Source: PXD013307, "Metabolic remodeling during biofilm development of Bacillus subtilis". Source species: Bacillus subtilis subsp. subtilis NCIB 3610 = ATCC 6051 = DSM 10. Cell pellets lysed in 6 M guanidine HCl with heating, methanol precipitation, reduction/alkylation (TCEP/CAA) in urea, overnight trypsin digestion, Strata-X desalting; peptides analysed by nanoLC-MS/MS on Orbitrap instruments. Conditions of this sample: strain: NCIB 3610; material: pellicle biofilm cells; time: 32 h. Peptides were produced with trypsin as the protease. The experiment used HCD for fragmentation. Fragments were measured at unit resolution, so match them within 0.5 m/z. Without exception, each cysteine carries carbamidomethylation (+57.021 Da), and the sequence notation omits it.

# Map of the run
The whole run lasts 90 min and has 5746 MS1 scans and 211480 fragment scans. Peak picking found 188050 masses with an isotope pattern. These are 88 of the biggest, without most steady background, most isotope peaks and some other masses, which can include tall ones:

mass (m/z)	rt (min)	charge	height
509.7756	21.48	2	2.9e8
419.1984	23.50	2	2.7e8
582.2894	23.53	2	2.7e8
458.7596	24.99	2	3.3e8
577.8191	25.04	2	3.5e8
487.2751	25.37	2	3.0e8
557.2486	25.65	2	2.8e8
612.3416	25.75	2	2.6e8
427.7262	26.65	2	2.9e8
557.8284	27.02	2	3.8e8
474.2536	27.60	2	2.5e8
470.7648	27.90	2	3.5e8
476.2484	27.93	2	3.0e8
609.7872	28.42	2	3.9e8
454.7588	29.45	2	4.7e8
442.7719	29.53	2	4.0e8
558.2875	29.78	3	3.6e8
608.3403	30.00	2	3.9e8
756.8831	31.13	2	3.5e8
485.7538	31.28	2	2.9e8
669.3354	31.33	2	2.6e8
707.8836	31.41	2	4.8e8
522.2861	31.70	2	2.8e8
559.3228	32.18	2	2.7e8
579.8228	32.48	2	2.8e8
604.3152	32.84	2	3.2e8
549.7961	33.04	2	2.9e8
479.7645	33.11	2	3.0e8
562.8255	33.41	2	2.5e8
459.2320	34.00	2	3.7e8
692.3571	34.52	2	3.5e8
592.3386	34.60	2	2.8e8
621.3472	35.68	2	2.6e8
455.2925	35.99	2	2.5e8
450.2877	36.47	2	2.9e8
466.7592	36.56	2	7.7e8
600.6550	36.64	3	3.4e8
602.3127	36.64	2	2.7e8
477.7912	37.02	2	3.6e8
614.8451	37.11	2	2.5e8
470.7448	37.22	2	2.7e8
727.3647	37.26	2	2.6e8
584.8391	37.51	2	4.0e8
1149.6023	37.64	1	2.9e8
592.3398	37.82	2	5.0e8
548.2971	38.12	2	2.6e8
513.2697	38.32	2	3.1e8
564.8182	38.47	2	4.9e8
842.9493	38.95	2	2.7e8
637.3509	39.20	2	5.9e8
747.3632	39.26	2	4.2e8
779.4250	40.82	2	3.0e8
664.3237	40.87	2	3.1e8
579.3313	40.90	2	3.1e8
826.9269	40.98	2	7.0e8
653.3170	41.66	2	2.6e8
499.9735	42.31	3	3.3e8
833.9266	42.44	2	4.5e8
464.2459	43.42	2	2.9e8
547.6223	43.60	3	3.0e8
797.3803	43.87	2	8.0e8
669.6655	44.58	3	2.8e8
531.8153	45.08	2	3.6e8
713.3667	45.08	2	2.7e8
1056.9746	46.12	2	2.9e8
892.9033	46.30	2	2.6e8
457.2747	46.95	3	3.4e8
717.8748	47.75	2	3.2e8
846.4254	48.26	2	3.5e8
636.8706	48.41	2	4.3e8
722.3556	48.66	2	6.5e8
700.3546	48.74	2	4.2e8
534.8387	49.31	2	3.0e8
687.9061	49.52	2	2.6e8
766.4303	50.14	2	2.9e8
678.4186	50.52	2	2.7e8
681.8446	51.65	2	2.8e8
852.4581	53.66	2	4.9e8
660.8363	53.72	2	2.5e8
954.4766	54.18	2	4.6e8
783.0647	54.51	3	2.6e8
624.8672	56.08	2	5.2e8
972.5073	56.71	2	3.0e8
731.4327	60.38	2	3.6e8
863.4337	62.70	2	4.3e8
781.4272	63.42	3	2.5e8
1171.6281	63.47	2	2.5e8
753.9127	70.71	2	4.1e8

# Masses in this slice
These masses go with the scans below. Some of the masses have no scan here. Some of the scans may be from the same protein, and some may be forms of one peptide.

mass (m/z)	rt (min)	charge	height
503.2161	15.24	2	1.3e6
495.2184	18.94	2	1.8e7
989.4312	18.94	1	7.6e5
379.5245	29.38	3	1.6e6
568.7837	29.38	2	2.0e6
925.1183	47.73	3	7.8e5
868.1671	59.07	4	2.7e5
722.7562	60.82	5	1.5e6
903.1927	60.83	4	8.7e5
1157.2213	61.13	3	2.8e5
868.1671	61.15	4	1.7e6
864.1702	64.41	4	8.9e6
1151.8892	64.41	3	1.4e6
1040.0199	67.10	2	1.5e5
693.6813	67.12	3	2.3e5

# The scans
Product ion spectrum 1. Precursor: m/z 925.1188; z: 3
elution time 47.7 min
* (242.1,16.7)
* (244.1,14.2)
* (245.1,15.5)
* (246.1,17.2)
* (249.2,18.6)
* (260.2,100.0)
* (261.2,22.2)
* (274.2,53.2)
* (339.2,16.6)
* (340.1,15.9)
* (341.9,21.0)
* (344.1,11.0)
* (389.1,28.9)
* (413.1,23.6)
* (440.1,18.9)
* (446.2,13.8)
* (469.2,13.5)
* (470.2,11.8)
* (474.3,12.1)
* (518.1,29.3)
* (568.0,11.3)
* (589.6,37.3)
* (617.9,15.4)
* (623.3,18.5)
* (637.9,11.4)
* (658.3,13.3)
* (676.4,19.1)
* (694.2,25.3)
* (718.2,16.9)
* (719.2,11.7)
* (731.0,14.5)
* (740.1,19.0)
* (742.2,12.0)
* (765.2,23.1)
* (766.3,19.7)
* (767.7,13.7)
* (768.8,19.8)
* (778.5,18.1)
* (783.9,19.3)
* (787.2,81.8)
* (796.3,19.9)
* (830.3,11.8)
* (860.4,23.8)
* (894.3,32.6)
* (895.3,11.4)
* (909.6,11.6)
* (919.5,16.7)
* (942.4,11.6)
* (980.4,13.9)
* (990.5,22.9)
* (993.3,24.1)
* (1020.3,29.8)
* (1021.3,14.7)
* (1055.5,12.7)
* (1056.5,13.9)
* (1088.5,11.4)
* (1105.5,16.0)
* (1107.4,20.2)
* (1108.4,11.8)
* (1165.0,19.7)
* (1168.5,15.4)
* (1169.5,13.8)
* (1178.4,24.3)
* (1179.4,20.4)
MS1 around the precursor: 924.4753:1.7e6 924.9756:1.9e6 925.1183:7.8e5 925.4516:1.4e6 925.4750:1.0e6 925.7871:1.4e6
Labelled peaks: none made
Ranking: unknown

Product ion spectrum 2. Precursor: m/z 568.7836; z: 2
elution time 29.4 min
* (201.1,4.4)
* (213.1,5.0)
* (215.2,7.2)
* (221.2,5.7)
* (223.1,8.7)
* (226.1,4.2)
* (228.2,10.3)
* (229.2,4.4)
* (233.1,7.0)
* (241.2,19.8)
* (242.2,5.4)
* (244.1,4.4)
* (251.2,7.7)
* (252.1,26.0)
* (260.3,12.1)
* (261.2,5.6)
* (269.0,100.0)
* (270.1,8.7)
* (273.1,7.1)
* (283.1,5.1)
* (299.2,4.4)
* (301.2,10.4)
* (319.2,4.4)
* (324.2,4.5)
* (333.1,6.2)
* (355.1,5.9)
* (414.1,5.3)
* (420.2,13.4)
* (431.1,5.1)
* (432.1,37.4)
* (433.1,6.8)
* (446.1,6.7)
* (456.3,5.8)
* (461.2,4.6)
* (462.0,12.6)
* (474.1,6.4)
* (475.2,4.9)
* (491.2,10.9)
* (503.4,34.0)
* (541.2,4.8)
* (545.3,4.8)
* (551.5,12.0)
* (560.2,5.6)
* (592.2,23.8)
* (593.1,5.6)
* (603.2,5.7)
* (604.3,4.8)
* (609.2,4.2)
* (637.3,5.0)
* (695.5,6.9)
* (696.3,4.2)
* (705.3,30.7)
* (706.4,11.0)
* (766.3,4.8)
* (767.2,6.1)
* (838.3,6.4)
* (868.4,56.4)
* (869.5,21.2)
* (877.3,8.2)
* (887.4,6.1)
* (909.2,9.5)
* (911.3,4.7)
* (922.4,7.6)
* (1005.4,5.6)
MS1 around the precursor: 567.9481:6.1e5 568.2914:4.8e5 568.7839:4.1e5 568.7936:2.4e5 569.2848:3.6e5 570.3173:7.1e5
Labelled peaks: 260.3 y2 +LK; 420.2 y3 +C; 491.2 y4 +A; 592.2 y5 +T; 705.3 y6 +I; 868.4 y7 +Y; 503.4 y8^2 +H; 269.0 b2 +MH; 432.1 b3 +Y; 545.3 b4 +I; 877.3 b7 +TAC; 474.1 y4-NH3; 251.2 b2-H2O; 414.1 b3-H2O; 241.2 a2; 433.1 b3 iso1; 593.1 y5 iso1; 706.4 y6 iso1; 869.5 y7 iso1
Ranking:
* MHYITACLK 99%

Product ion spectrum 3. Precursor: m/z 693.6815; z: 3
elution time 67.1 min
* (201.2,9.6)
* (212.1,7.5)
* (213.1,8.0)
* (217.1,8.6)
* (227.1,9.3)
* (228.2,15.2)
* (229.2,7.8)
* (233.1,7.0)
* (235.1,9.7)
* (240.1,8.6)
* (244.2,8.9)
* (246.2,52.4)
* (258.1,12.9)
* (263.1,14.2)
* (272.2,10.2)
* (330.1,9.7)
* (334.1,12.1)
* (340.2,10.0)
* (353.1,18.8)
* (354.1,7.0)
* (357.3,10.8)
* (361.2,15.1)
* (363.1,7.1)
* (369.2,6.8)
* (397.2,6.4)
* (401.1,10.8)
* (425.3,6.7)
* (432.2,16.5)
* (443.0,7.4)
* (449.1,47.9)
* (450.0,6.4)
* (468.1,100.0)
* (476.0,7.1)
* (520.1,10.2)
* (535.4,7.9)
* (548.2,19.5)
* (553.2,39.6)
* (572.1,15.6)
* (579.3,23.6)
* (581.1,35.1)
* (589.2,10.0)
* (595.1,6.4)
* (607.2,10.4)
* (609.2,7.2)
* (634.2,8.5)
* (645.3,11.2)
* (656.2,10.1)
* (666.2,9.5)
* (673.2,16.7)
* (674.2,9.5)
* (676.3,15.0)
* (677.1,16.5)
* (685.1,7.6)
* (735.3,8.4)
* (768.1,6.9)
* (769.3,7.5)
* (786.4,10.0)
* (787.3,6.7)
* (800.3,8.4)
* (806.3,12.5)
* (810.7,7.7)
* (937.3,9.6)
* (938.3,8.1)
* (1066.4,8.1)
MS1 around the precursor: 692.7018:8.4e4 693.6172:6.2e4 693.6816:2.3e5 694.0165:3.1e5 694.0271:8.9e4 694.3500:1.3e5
Labelled peaks: 363.1 y3 +SEK; 476.0 y4 +L; 607.2 y5 +M; 735.3 y6 +Q; 806.3 y7 +A; 937.3 y8 +M; 1066.4 y9 +E; 212.1 b2 +PN; 340.2 b3 +Q; 397.2 b4 +G; 673.2 b6 +YL; 786.4 b7 +I; 572.1 b10^2 +VQE; 258.1 y2-H2O; 656.2 b6-NH3; 769.3 b7-NH3; 674.2 b6 iso1
Ranking:
* PNQGYLIVQEMAQMLSEK 90%

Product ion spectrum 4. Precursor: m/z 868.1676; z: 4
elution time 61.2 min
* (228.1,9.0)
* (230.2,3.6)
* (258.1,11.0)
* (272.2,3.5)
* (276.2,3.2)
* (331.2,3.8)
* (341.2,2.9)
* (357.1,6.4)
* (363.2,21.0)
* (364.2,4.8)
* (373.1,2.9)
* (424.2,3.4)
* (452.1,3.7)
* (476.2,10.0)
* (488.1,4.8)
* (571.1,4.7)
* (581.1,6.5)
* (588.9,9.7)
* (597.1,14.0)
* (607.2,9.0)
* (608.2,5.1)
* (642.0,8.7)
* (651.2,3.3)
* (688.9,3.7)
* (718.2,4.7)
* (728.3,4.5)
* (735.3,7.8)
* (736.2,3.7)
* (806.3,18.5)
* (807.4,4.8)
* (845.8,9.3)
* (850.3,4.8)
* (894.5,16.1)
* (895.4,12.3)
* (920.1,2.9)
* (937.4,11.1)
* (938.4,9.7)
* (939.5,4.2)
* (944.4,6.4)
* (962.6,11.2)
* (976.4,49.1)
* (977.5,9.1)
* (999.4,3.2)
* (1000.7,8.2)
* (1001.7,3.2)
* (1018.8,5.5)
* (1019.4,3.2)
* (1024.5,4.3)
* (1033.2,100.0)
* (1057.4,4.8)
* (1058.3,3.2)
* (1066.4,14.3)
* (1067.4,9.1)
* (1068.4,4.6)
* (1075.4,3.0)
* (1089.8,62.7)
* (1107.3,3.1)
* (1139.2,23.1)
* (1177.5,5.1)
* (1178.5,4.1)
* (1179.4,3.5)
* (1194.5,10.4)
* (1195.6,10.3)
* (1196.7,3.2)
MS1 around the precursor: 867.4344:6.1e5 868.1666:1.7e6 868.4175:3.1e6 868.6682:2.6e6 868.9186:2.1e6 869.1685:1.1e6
Relative to scan 3, this peptide measures about 1390.62 Da heavier. The peaks in common include that scan's y3, y4, y5, y6, y7, y8 and y9.
Labelled peaks: 276.2 y2 +EK; 363.2 y3 +S; 476.2 y4 +L; 607.2 y5 +M; 735.3 y6 +Q; 806.3 y7 +A; 937.4 y8 +M; 1066.4 y9 +E; 1194.5 y10 +Q; 452.1 b4; 581.1 b5 +E; 728.3 b6 +F; 894.5 b15^2; 976.4 b16^2 +Y; 258.1 y2-H2O; 1177.5 y10-NH3; 424.2 a4; 364.2 y3 iso1; 736.2 y6 iso1; 807.4 y7 iso1; 1067.4 y9 iso1; 1178.5 y10-NH3 iso1
Ranking:
* ISNHEFSICM(+15.99)RPNQGYLIVQEMAQMLSEK 99%

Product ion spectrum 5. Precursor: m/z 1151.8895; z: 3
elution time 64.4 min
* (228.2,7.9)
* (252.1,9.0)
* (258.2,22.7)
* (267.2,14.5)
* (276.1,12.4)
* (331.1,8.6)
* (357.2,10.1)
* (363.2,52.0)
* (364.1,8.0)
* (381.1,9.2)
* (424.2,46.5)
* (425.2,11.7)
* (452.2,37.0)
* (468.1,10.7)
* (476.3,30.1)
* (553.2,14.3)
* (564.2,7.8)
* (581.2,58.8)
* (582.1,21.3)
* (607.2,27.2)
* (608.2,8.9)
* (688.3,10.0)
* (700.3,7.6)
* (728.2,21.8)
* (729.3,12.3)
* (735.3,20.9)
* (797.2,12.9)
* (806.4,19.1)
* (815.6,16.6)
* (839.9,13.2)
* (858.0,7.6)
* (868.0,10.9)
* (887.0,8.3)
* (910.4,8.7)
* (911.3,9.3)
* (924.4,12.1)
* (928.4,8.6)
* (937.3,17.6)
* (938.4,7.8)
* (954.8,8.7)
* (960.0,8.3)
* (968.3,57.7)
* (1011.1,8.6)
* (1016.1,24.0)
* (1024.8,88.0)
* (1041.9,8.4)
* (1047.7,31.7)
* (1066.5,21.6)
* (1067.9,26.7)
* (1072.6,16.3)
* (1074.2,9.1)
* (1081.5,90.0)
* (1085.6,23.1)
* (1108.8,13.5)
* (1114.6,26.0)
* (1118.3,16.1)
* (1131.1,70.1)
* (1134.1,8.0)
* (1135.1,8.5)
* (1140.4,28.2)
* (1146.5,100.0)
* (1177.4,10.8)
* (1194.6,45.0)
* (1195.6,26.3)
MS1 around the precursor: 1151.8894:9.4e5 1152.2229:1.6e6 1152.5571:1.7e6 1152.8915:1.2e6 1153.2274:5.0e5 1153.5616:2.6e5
Compared with scan 4, this peptide measures about 15.99 Da lighter. The peaks in common include that scan's y2, y3, y4, y5, y6, y7, y8 and y9. Moved by the same mass, divided by the ion's charge: that scan's b16^2 to 968.3.
Labelled peaks: 276.1 y2 +EK; 363.2 y3 +S; 476.3 y4 +L; 607.2 y5 +M; 735.3 y6 +Q; 806.4 y7 +A; 937.3 y8 +M; 1066.5 y9 +E; 1118.3 y19^2; 452.2 b4; 581.2 b5 +E; 728.2 b6 +F; 928.4 b8 +SI; 688.3 b11^2 +CMR; 858.0 b14^2 +PNQ; 968.3 b16^2 +GY; 1024.8 b17^2 +L; 1081.5 b18^2 +I; 564.2 b5-NH3; 910.4 b8-H2O; 424.2 a4; 553.2 a5; 700.3 a6; 1194.6 b20^2 or y10; 364.1 y3 iso1; 582.1 b5 iso1; 608.2 y5 iso1; 729.3 b6 iso1; 938.4 y8 iso1
Ranking:
* ISNHEFSICMRPNQGYLIVQEMAQMLSEK 99%

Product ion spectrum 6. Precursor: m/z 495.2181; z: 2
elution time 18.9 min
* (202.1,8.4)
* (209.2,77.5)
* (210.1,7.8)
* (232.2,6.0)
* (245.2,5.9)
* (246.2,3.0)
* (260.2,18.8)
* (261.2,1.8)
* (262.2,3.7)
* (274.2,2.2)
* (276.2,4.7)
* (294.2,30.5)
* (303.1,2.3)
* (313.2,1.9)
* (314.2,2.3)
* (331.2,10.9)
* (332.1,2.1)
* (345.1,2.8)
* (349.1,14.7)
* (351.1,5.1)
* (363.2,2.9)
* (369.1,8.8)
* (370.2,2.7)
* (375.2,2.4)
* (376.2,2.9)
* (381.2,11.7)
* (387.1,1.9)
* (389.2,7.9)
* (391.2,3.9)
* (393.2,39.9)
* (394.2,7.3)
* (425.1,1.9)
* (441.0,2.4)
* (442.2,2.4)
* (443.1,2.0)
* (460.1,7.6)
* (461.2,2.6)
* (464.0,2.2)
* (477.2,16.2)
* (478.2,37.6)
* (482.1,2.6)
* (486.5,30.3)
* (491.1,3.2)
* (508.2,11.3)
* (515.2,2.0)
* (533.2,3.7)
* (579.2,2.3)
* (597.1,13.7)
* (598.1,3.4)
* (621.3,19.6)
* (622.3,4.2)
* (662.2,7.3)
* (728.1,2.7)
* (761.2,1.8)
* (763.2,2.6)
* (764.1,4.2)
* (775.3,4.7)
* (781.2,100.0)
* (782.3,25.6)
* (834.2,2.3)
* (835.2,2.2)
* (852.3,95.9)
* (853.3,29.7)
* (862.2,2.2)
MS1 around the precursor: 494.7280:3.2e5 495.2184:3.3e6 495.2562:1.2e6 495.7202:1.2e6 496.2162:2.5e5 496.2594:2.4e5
Labelled peaks: 262.2 y2 +SR; 393.2 y3 +M; 508.2 y4 +D; 621.3 y5 +L; 781.2 y6 +C; 391.2 y6^2; 852.3 y7 +A; 209.2 b2 +HA; 369.1 b3 +C; 482.1 b4 +L; 597.1 b5 +D; 245.2 y2-NH3; 375.2 y3-H2O; 376.2 y3-NH3; 763.2 y6-H2O; 351.1 b3-H2O; 579.2 b5-H2O; 486.5 prec-H2O^2; 370.2 b3 iso1; 394.2 y3 iso1; 598.1 b5 iso1; 622.3 y5 iso1; 782.3 y6 iso1; 853.3 y7 iso1
Ranking:
* HACLDMSR 99%

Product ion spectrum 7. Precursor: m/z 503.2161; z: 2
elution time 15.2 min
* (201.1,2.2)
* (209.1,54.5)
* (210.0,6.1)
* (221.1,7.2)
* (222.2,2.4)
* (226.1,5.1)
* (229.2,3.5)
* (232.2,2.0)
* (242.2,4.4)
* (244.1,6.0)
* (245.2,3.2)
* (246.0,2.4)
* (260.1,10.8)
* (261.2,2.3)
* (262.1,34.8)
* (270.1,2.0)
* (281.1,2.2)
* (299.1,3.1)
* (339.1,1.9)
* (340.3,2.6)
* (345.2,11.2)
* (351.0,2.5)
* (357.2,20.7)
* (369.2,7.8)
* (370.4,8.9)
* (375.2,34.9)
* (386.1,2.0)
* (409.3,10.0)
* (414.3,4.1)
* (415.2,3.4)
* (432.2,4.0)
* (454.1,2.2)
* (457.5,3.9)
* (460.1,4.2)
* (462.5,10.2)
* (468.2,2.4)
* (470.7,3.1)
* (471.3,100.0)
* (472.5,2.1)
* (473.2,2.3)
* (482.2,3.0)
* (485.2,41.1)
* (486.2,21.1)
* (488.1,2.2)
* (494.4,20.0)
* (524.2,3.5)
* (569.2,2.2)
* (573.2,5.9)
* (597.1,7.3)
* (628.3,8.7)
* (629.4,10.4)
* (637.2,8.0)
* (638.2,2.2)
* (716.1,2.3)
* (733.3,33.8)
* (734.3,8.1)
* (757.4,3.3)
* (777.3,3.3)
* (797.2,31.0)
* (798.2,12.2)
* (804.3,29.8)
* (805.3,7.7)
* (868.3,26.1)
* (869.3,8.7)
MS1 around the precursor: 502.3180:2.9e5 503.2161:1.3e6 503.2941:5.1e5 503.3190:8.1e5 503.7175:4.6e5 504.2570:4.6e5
Compared with scan 6, this peptide measures about 16.00 Da heavier. Recurring here: scan 6's b2, b3, b4, b5 and y2. Moved by the same mass: scan 6's y3 to 409.3, y4 to 524.2, y5 to 637.2, y6 to 797.2, y7 to 868.3.
Labelled peaks: 262.1 y2 +SR; 409.3 y3 +M(+15.99); 524.2 y4 +D; 637.2 y5 +L; 797.2 y6 +C; 868.3 y7 +A; 209.1 b2 +HA; 369.2 b3 +C; 482.2 b4 +L; 597.1 b5 +D; 244.1 y2-H2O; 351.0 b3-H2O; 494.4 prec-H2O^2; 638.2 y5 iso1; 798.2 y6 iso1; 869.3 y7 iso1
Ranking:
* HACLDM(+15.99)SR 99%

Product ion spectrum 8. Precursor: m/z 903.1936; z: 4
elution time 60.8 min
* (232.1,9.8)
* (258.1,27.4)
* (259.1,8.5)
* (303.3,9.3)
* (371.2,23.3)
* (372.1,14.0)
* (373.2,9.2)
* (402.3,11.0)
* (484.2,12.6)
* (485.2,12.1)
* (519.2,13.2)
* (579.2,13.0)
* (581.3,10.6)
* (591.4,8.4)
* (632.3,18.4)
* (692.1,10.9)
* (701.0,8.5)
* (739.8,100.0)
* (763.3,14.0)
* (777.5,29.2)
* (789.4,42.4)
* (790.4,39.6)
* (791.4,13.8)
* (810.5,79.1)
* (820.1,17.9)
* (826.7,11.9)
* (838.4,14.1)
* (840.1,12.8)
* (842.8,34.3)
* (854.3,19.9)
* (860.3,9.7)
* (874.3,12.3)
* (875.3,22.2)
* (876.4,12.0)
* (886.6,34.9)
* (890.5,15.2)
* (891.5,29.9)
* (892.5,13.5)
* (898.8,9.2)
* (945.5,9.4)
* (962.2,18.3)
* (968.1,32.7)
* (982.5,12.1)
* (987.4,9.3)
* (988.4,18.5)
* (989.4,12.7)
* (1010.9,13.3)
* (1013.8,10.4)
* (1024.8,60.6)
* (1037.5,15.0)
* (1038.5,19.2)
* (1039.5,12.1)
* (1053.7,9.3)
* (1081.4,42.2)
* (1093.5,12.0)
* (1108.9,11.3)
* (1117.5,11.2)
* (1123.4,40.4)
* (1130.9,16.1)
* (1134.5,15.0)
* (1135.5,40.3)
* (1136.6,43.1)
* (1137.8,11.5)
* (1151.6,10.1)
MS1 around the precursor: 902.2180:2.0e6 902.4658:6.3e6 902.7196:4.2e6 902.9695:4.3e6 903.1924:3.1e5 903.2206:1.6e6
Relative to scan 5, the neutral mass is about 156.10 Da heavier. The peaks in common include that scan's b5, b16^2, b17^2 and b18^2. Moved by the same mass: that scan's y3 to 519.2 (y4 here), y4 to 632.3 (y5 here), y5 to 763.3 (y6 here), y6 to 891.5 (y7 here), y8 to 1093.5 (y9 here).
Labelled peaks: 303.3 y2 +KR; 519.2 y4 +SE; 632.3 y5 +L; 763.3 y6 +M; 891.5 y7 +Q; 1093.5 y9 +MA; 1053.7 y26^3; 581.3 b5; 886.6 b15^2; 968.1 b16^2 +Y; 1024.8 b17^2 +L; 1081.4 b18^2 +I; 1130.9 b19^2 +V; 898.8 prec-H2O^4; 892.5 y7 iso1
Ranking:
* ISNHEFSICMRPNQGYLIVQEMAQMLSEKR 90%

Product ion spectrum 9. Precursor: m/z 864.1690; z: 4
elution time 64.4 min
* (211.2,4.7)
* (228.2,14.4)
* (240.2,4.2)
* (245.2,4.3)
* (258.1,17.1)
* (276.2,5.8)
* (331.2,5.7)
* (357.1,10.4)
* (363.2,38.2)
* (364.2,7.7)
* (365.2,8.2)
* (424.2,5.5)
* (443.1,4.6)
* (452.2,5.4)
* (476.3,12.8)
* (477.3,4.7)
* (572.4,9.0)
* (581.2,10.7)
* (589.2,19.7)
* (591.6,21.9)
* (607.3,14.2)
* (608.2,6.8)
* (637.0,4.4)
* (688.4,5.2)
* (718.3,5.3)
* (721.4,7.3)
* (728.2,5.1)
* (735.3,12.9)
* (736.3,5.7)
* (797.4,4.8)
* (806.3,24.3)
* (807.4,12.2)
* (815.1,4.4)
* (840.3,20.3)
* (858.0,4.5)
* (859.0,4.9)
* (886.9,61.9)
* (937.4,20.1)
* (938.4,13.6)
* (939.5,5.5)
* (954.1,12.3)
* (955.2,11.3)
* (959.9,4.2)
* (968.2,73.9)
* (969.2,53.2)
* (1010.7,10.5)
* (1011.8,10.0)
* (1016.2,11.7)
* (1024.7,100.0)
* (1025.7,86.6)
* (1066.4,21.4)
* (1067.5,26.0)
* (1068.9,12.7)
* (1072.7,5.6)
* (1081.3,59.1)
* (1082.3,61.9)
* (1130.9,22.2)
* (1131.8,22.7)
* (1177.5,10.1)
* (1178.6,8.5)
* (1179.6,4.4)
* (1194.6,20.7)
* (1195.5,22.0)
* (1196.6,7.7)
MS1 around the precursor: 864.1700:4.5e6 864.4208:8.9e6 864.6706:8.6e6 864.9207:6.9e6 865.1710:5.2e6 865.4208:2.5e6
The same neutral mass as scan 5, at another charge and at about the same time. The peaks in common include scan 5's y2, y3, y4, y5, y6, y7, y8 and y9.
Labelled peaks: 276.2 y2 +EK; 363.2 y3 +S; 476.3 y4 +L; 607.3 y5 +M; 735.3 y6 +Q; 806.3 y7 +A; 937.4 y8 +M; 1066.4 y9 +E; 452.2 b4; 581.2 b5 +E; 728.2 b6 +F; 365.2 b6^2; 688.4 b11^2; 858.0 b14^2 +PNQ; 572.4 b14^3; 968.2 b16^2 +GY; 1024.7 b17^2 +L; 1081.3 b18^2 +I; 1130.9 b19^2 +V; 258.1 y2-H2O; 718.3 y6-NH3; 1177.5 y10-NH3; 797.4 b7-H2O; 424.2 a4; 1194.6 y10 or b20^2; 364.2 y3 iso1; 477.3 y4 iso1; 608.2 y5 iso1; 736.3 y6 iso1; 807.4 y7 iso1; 938.4 y8 iso1; 1178.6 y10-NH3 iso1
Ranking:
* ISNHEFSICMRPNQGYLIVQEMAQMLSEK 99%

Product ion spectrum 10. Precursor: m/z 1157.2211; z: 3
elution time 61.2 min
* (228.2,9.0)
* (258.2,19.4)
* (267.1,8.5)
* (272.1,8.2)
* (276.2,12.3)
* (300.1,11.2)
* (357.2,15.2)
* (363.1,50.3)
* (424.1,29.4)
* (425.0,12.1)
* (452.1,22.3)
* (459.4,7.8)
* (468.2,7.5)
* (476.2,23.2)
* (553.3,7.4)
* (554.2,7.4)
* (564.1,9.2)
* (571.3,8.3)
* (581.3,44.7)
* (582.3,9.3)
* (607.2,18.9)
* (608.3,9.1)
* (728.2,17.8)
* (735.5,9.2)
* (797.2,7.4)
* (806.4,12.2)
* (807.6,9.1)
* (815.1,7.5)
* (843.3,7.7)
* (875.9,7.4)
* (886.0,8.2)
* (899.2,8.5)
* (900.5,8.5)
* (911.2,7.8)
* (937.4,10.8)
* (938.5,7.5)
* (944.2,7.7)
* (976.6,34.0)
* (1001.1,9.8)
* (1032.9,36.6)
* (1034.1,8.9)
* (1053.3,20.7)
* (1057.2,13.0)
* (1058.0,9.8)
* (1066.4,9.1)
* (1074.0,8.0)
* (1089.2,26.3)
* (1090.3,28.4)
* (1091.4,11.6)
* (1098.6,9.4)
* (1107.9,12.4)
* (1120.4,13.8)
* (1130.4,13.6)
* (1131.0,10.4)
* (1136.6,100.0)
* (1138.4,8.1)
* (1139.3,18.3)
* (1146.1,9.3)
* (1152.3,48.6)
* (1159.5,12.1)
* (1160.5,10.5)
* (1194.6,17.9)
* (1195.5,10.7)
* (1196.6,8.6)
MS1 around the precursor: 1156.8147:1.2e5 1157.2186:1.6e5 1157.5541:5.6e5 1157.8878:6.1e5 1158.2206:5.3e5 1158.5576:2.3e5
The same neutral mass as scan 4, in a different charge state and at about the same time. Recurring here: that scan's y3, y4, y5, y6, y7, y8, y9 and y10.
Labelled peaks: 276.2 y2 +EK; 363.1 y3 +S; 476.2 y4 +L; 607.2 y5 +M; 735.5 y6 +Q; 806.4 y7 +A; 937.4 y8 +M; 1066.4 y9 +E; 1194.6 y10 +Q; 452.1 b4; 581.3 b5 +E; 728.2 b6 +F; 815.1 b7 +S; 1032.9 b17^2; 1089.2 b18^2 +I; 1138.4 b19^2 +V; 258.2 y2-H2O; 459.4 y4-NH3; 564.1 b5-NH3; 797.2 b7-H2O; 911.2 b8-NH3; 424.1 a4; 553.3 a5; 582.3 b5 iso1; 608.3 y5 iso1; 938.5 y8 iso1; 1195.5 y10 iso1
Ranking:
* ISNHEFSICM(+15.99)RPNQGYLIVQEMAQMLSEK 99%

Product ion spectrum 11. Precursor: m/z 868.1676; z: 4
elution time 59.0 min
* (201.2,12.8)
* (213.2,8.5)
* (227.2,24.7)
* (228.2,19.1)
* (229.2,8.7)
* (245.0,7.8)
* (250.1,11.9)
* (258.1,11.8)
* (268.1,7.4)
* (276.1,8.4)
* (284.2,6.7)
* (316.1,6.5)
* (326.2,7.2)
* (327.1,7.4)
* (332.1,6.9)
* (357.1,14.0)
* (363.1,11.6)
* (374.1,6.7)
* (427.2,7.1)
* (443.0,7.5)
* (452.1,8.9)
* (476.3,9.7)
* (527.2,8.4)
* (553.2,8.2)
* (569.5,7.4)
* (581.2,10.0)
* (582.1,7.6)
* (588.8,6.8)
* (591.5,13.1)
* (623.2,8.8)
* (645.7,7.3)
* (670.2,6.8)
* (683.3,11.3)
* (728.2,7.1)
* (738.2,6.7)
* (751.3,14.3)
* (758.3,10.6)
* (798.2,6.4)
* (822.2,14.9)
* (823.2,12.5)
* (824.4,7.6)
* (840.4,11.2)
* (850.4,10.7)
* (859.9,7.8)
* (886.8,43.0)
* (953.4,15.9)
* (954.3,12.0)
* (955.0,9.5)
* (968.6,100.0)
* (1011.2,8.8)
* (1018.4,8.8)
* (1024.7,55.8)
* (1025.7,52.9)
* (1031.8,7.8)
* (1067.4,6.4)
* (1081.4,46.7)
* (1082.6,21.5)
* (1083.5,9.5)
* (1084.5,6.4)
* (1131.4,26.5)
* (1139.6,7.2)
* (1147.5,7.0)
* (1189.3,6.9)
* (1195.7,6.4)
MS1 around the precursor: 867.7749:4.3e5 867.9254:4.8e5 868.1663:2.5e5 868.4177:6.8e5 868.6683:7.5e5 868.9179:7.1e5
The same precursor as scan 4, but 2 min earlier. A modification may sit on another residue here, which would move the fragments between the two sites. Shared peaks include that scan's b4, b5, b6, y2, y3 and y4.
Labelled peaks: 276.1 y2 +EK; 363.1 y3 +S; 476.3 y4 +L; 623.2 y5 +M(+15.99); 751.3 y6 +Q; 822.2 y7 +A; 953.4 y8 +M; 850.4 y14^2; 201.2 b2 +IS; 452.1 b4 +NH; 581.2 b5 +E; 728.2 b6 +F; 886.8 b15^2; 591.5 b15^3; 1024.7 b17^2 +YL; 683.3 b17^3; 1081.4 b18^2 +I; 258.1 y2-H2O; 798.2 b7-NH3; 954.3 y8 iso1
Ranking:
* ISNHEFSICMRPNQGYLIVQEMAQM(+15.99)LSEK 98%

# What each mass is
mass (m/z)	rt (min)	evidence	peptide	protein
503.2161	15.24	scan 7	HACLDM(+15.99)SR	yvmC
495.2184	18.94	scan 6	HACLDMSR	yvmC
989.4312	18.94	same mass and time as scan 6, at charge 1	HACLDMSR	yvmC
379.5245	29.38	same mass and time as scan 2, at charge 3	MHYITACLK	yjcS
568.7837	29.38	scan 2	MHYITACLK	yjcS
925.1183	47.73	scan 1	unknown	-
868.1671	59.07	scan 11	ISNHEFSICMRPNQGYLIVQEMAQM(+15.99)LSEK	yvmC
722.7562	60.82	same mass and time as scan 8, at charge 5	ISNHEFSICMRPNQGYLIVQEMAQMLSEKR	yvmC
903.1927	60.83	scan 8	ISNHEFSICMRPNQGYLIVQEMAQMLSEKR	yvmC
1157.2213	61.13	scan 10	ISNHEFSICM(+15.99)RPNQGYLIVQEMAQMLSEK	yvmC
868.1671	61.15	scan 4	ISNHEFSICM(+15.99)RPNQGYLIVQEMAQMLSEK	yvmC
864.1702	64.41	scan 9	ISNHEFSICMRPNQGYLIVQEMAQMLSEK	yvmC
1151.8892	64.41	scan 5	ISNHEFSICMRPNQGYLIVQEMAQMLSEK	yvmC
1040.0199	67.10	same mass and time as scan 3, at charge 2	PNQGYLIVQEMAQMLSEK	yvmC
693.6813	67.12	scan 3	PNQGYLIVQEMAQMLSEK	yvmC

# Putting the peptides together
- Scans 3, 4, 5, 6, 7, 8, 9, 10 and 11: 4 peptides of Cyclo(L-leucyl-L-leucyl) synthase (yvmC, O34351). These scans cover residues 145-152 and 214-243 of its 248 residues.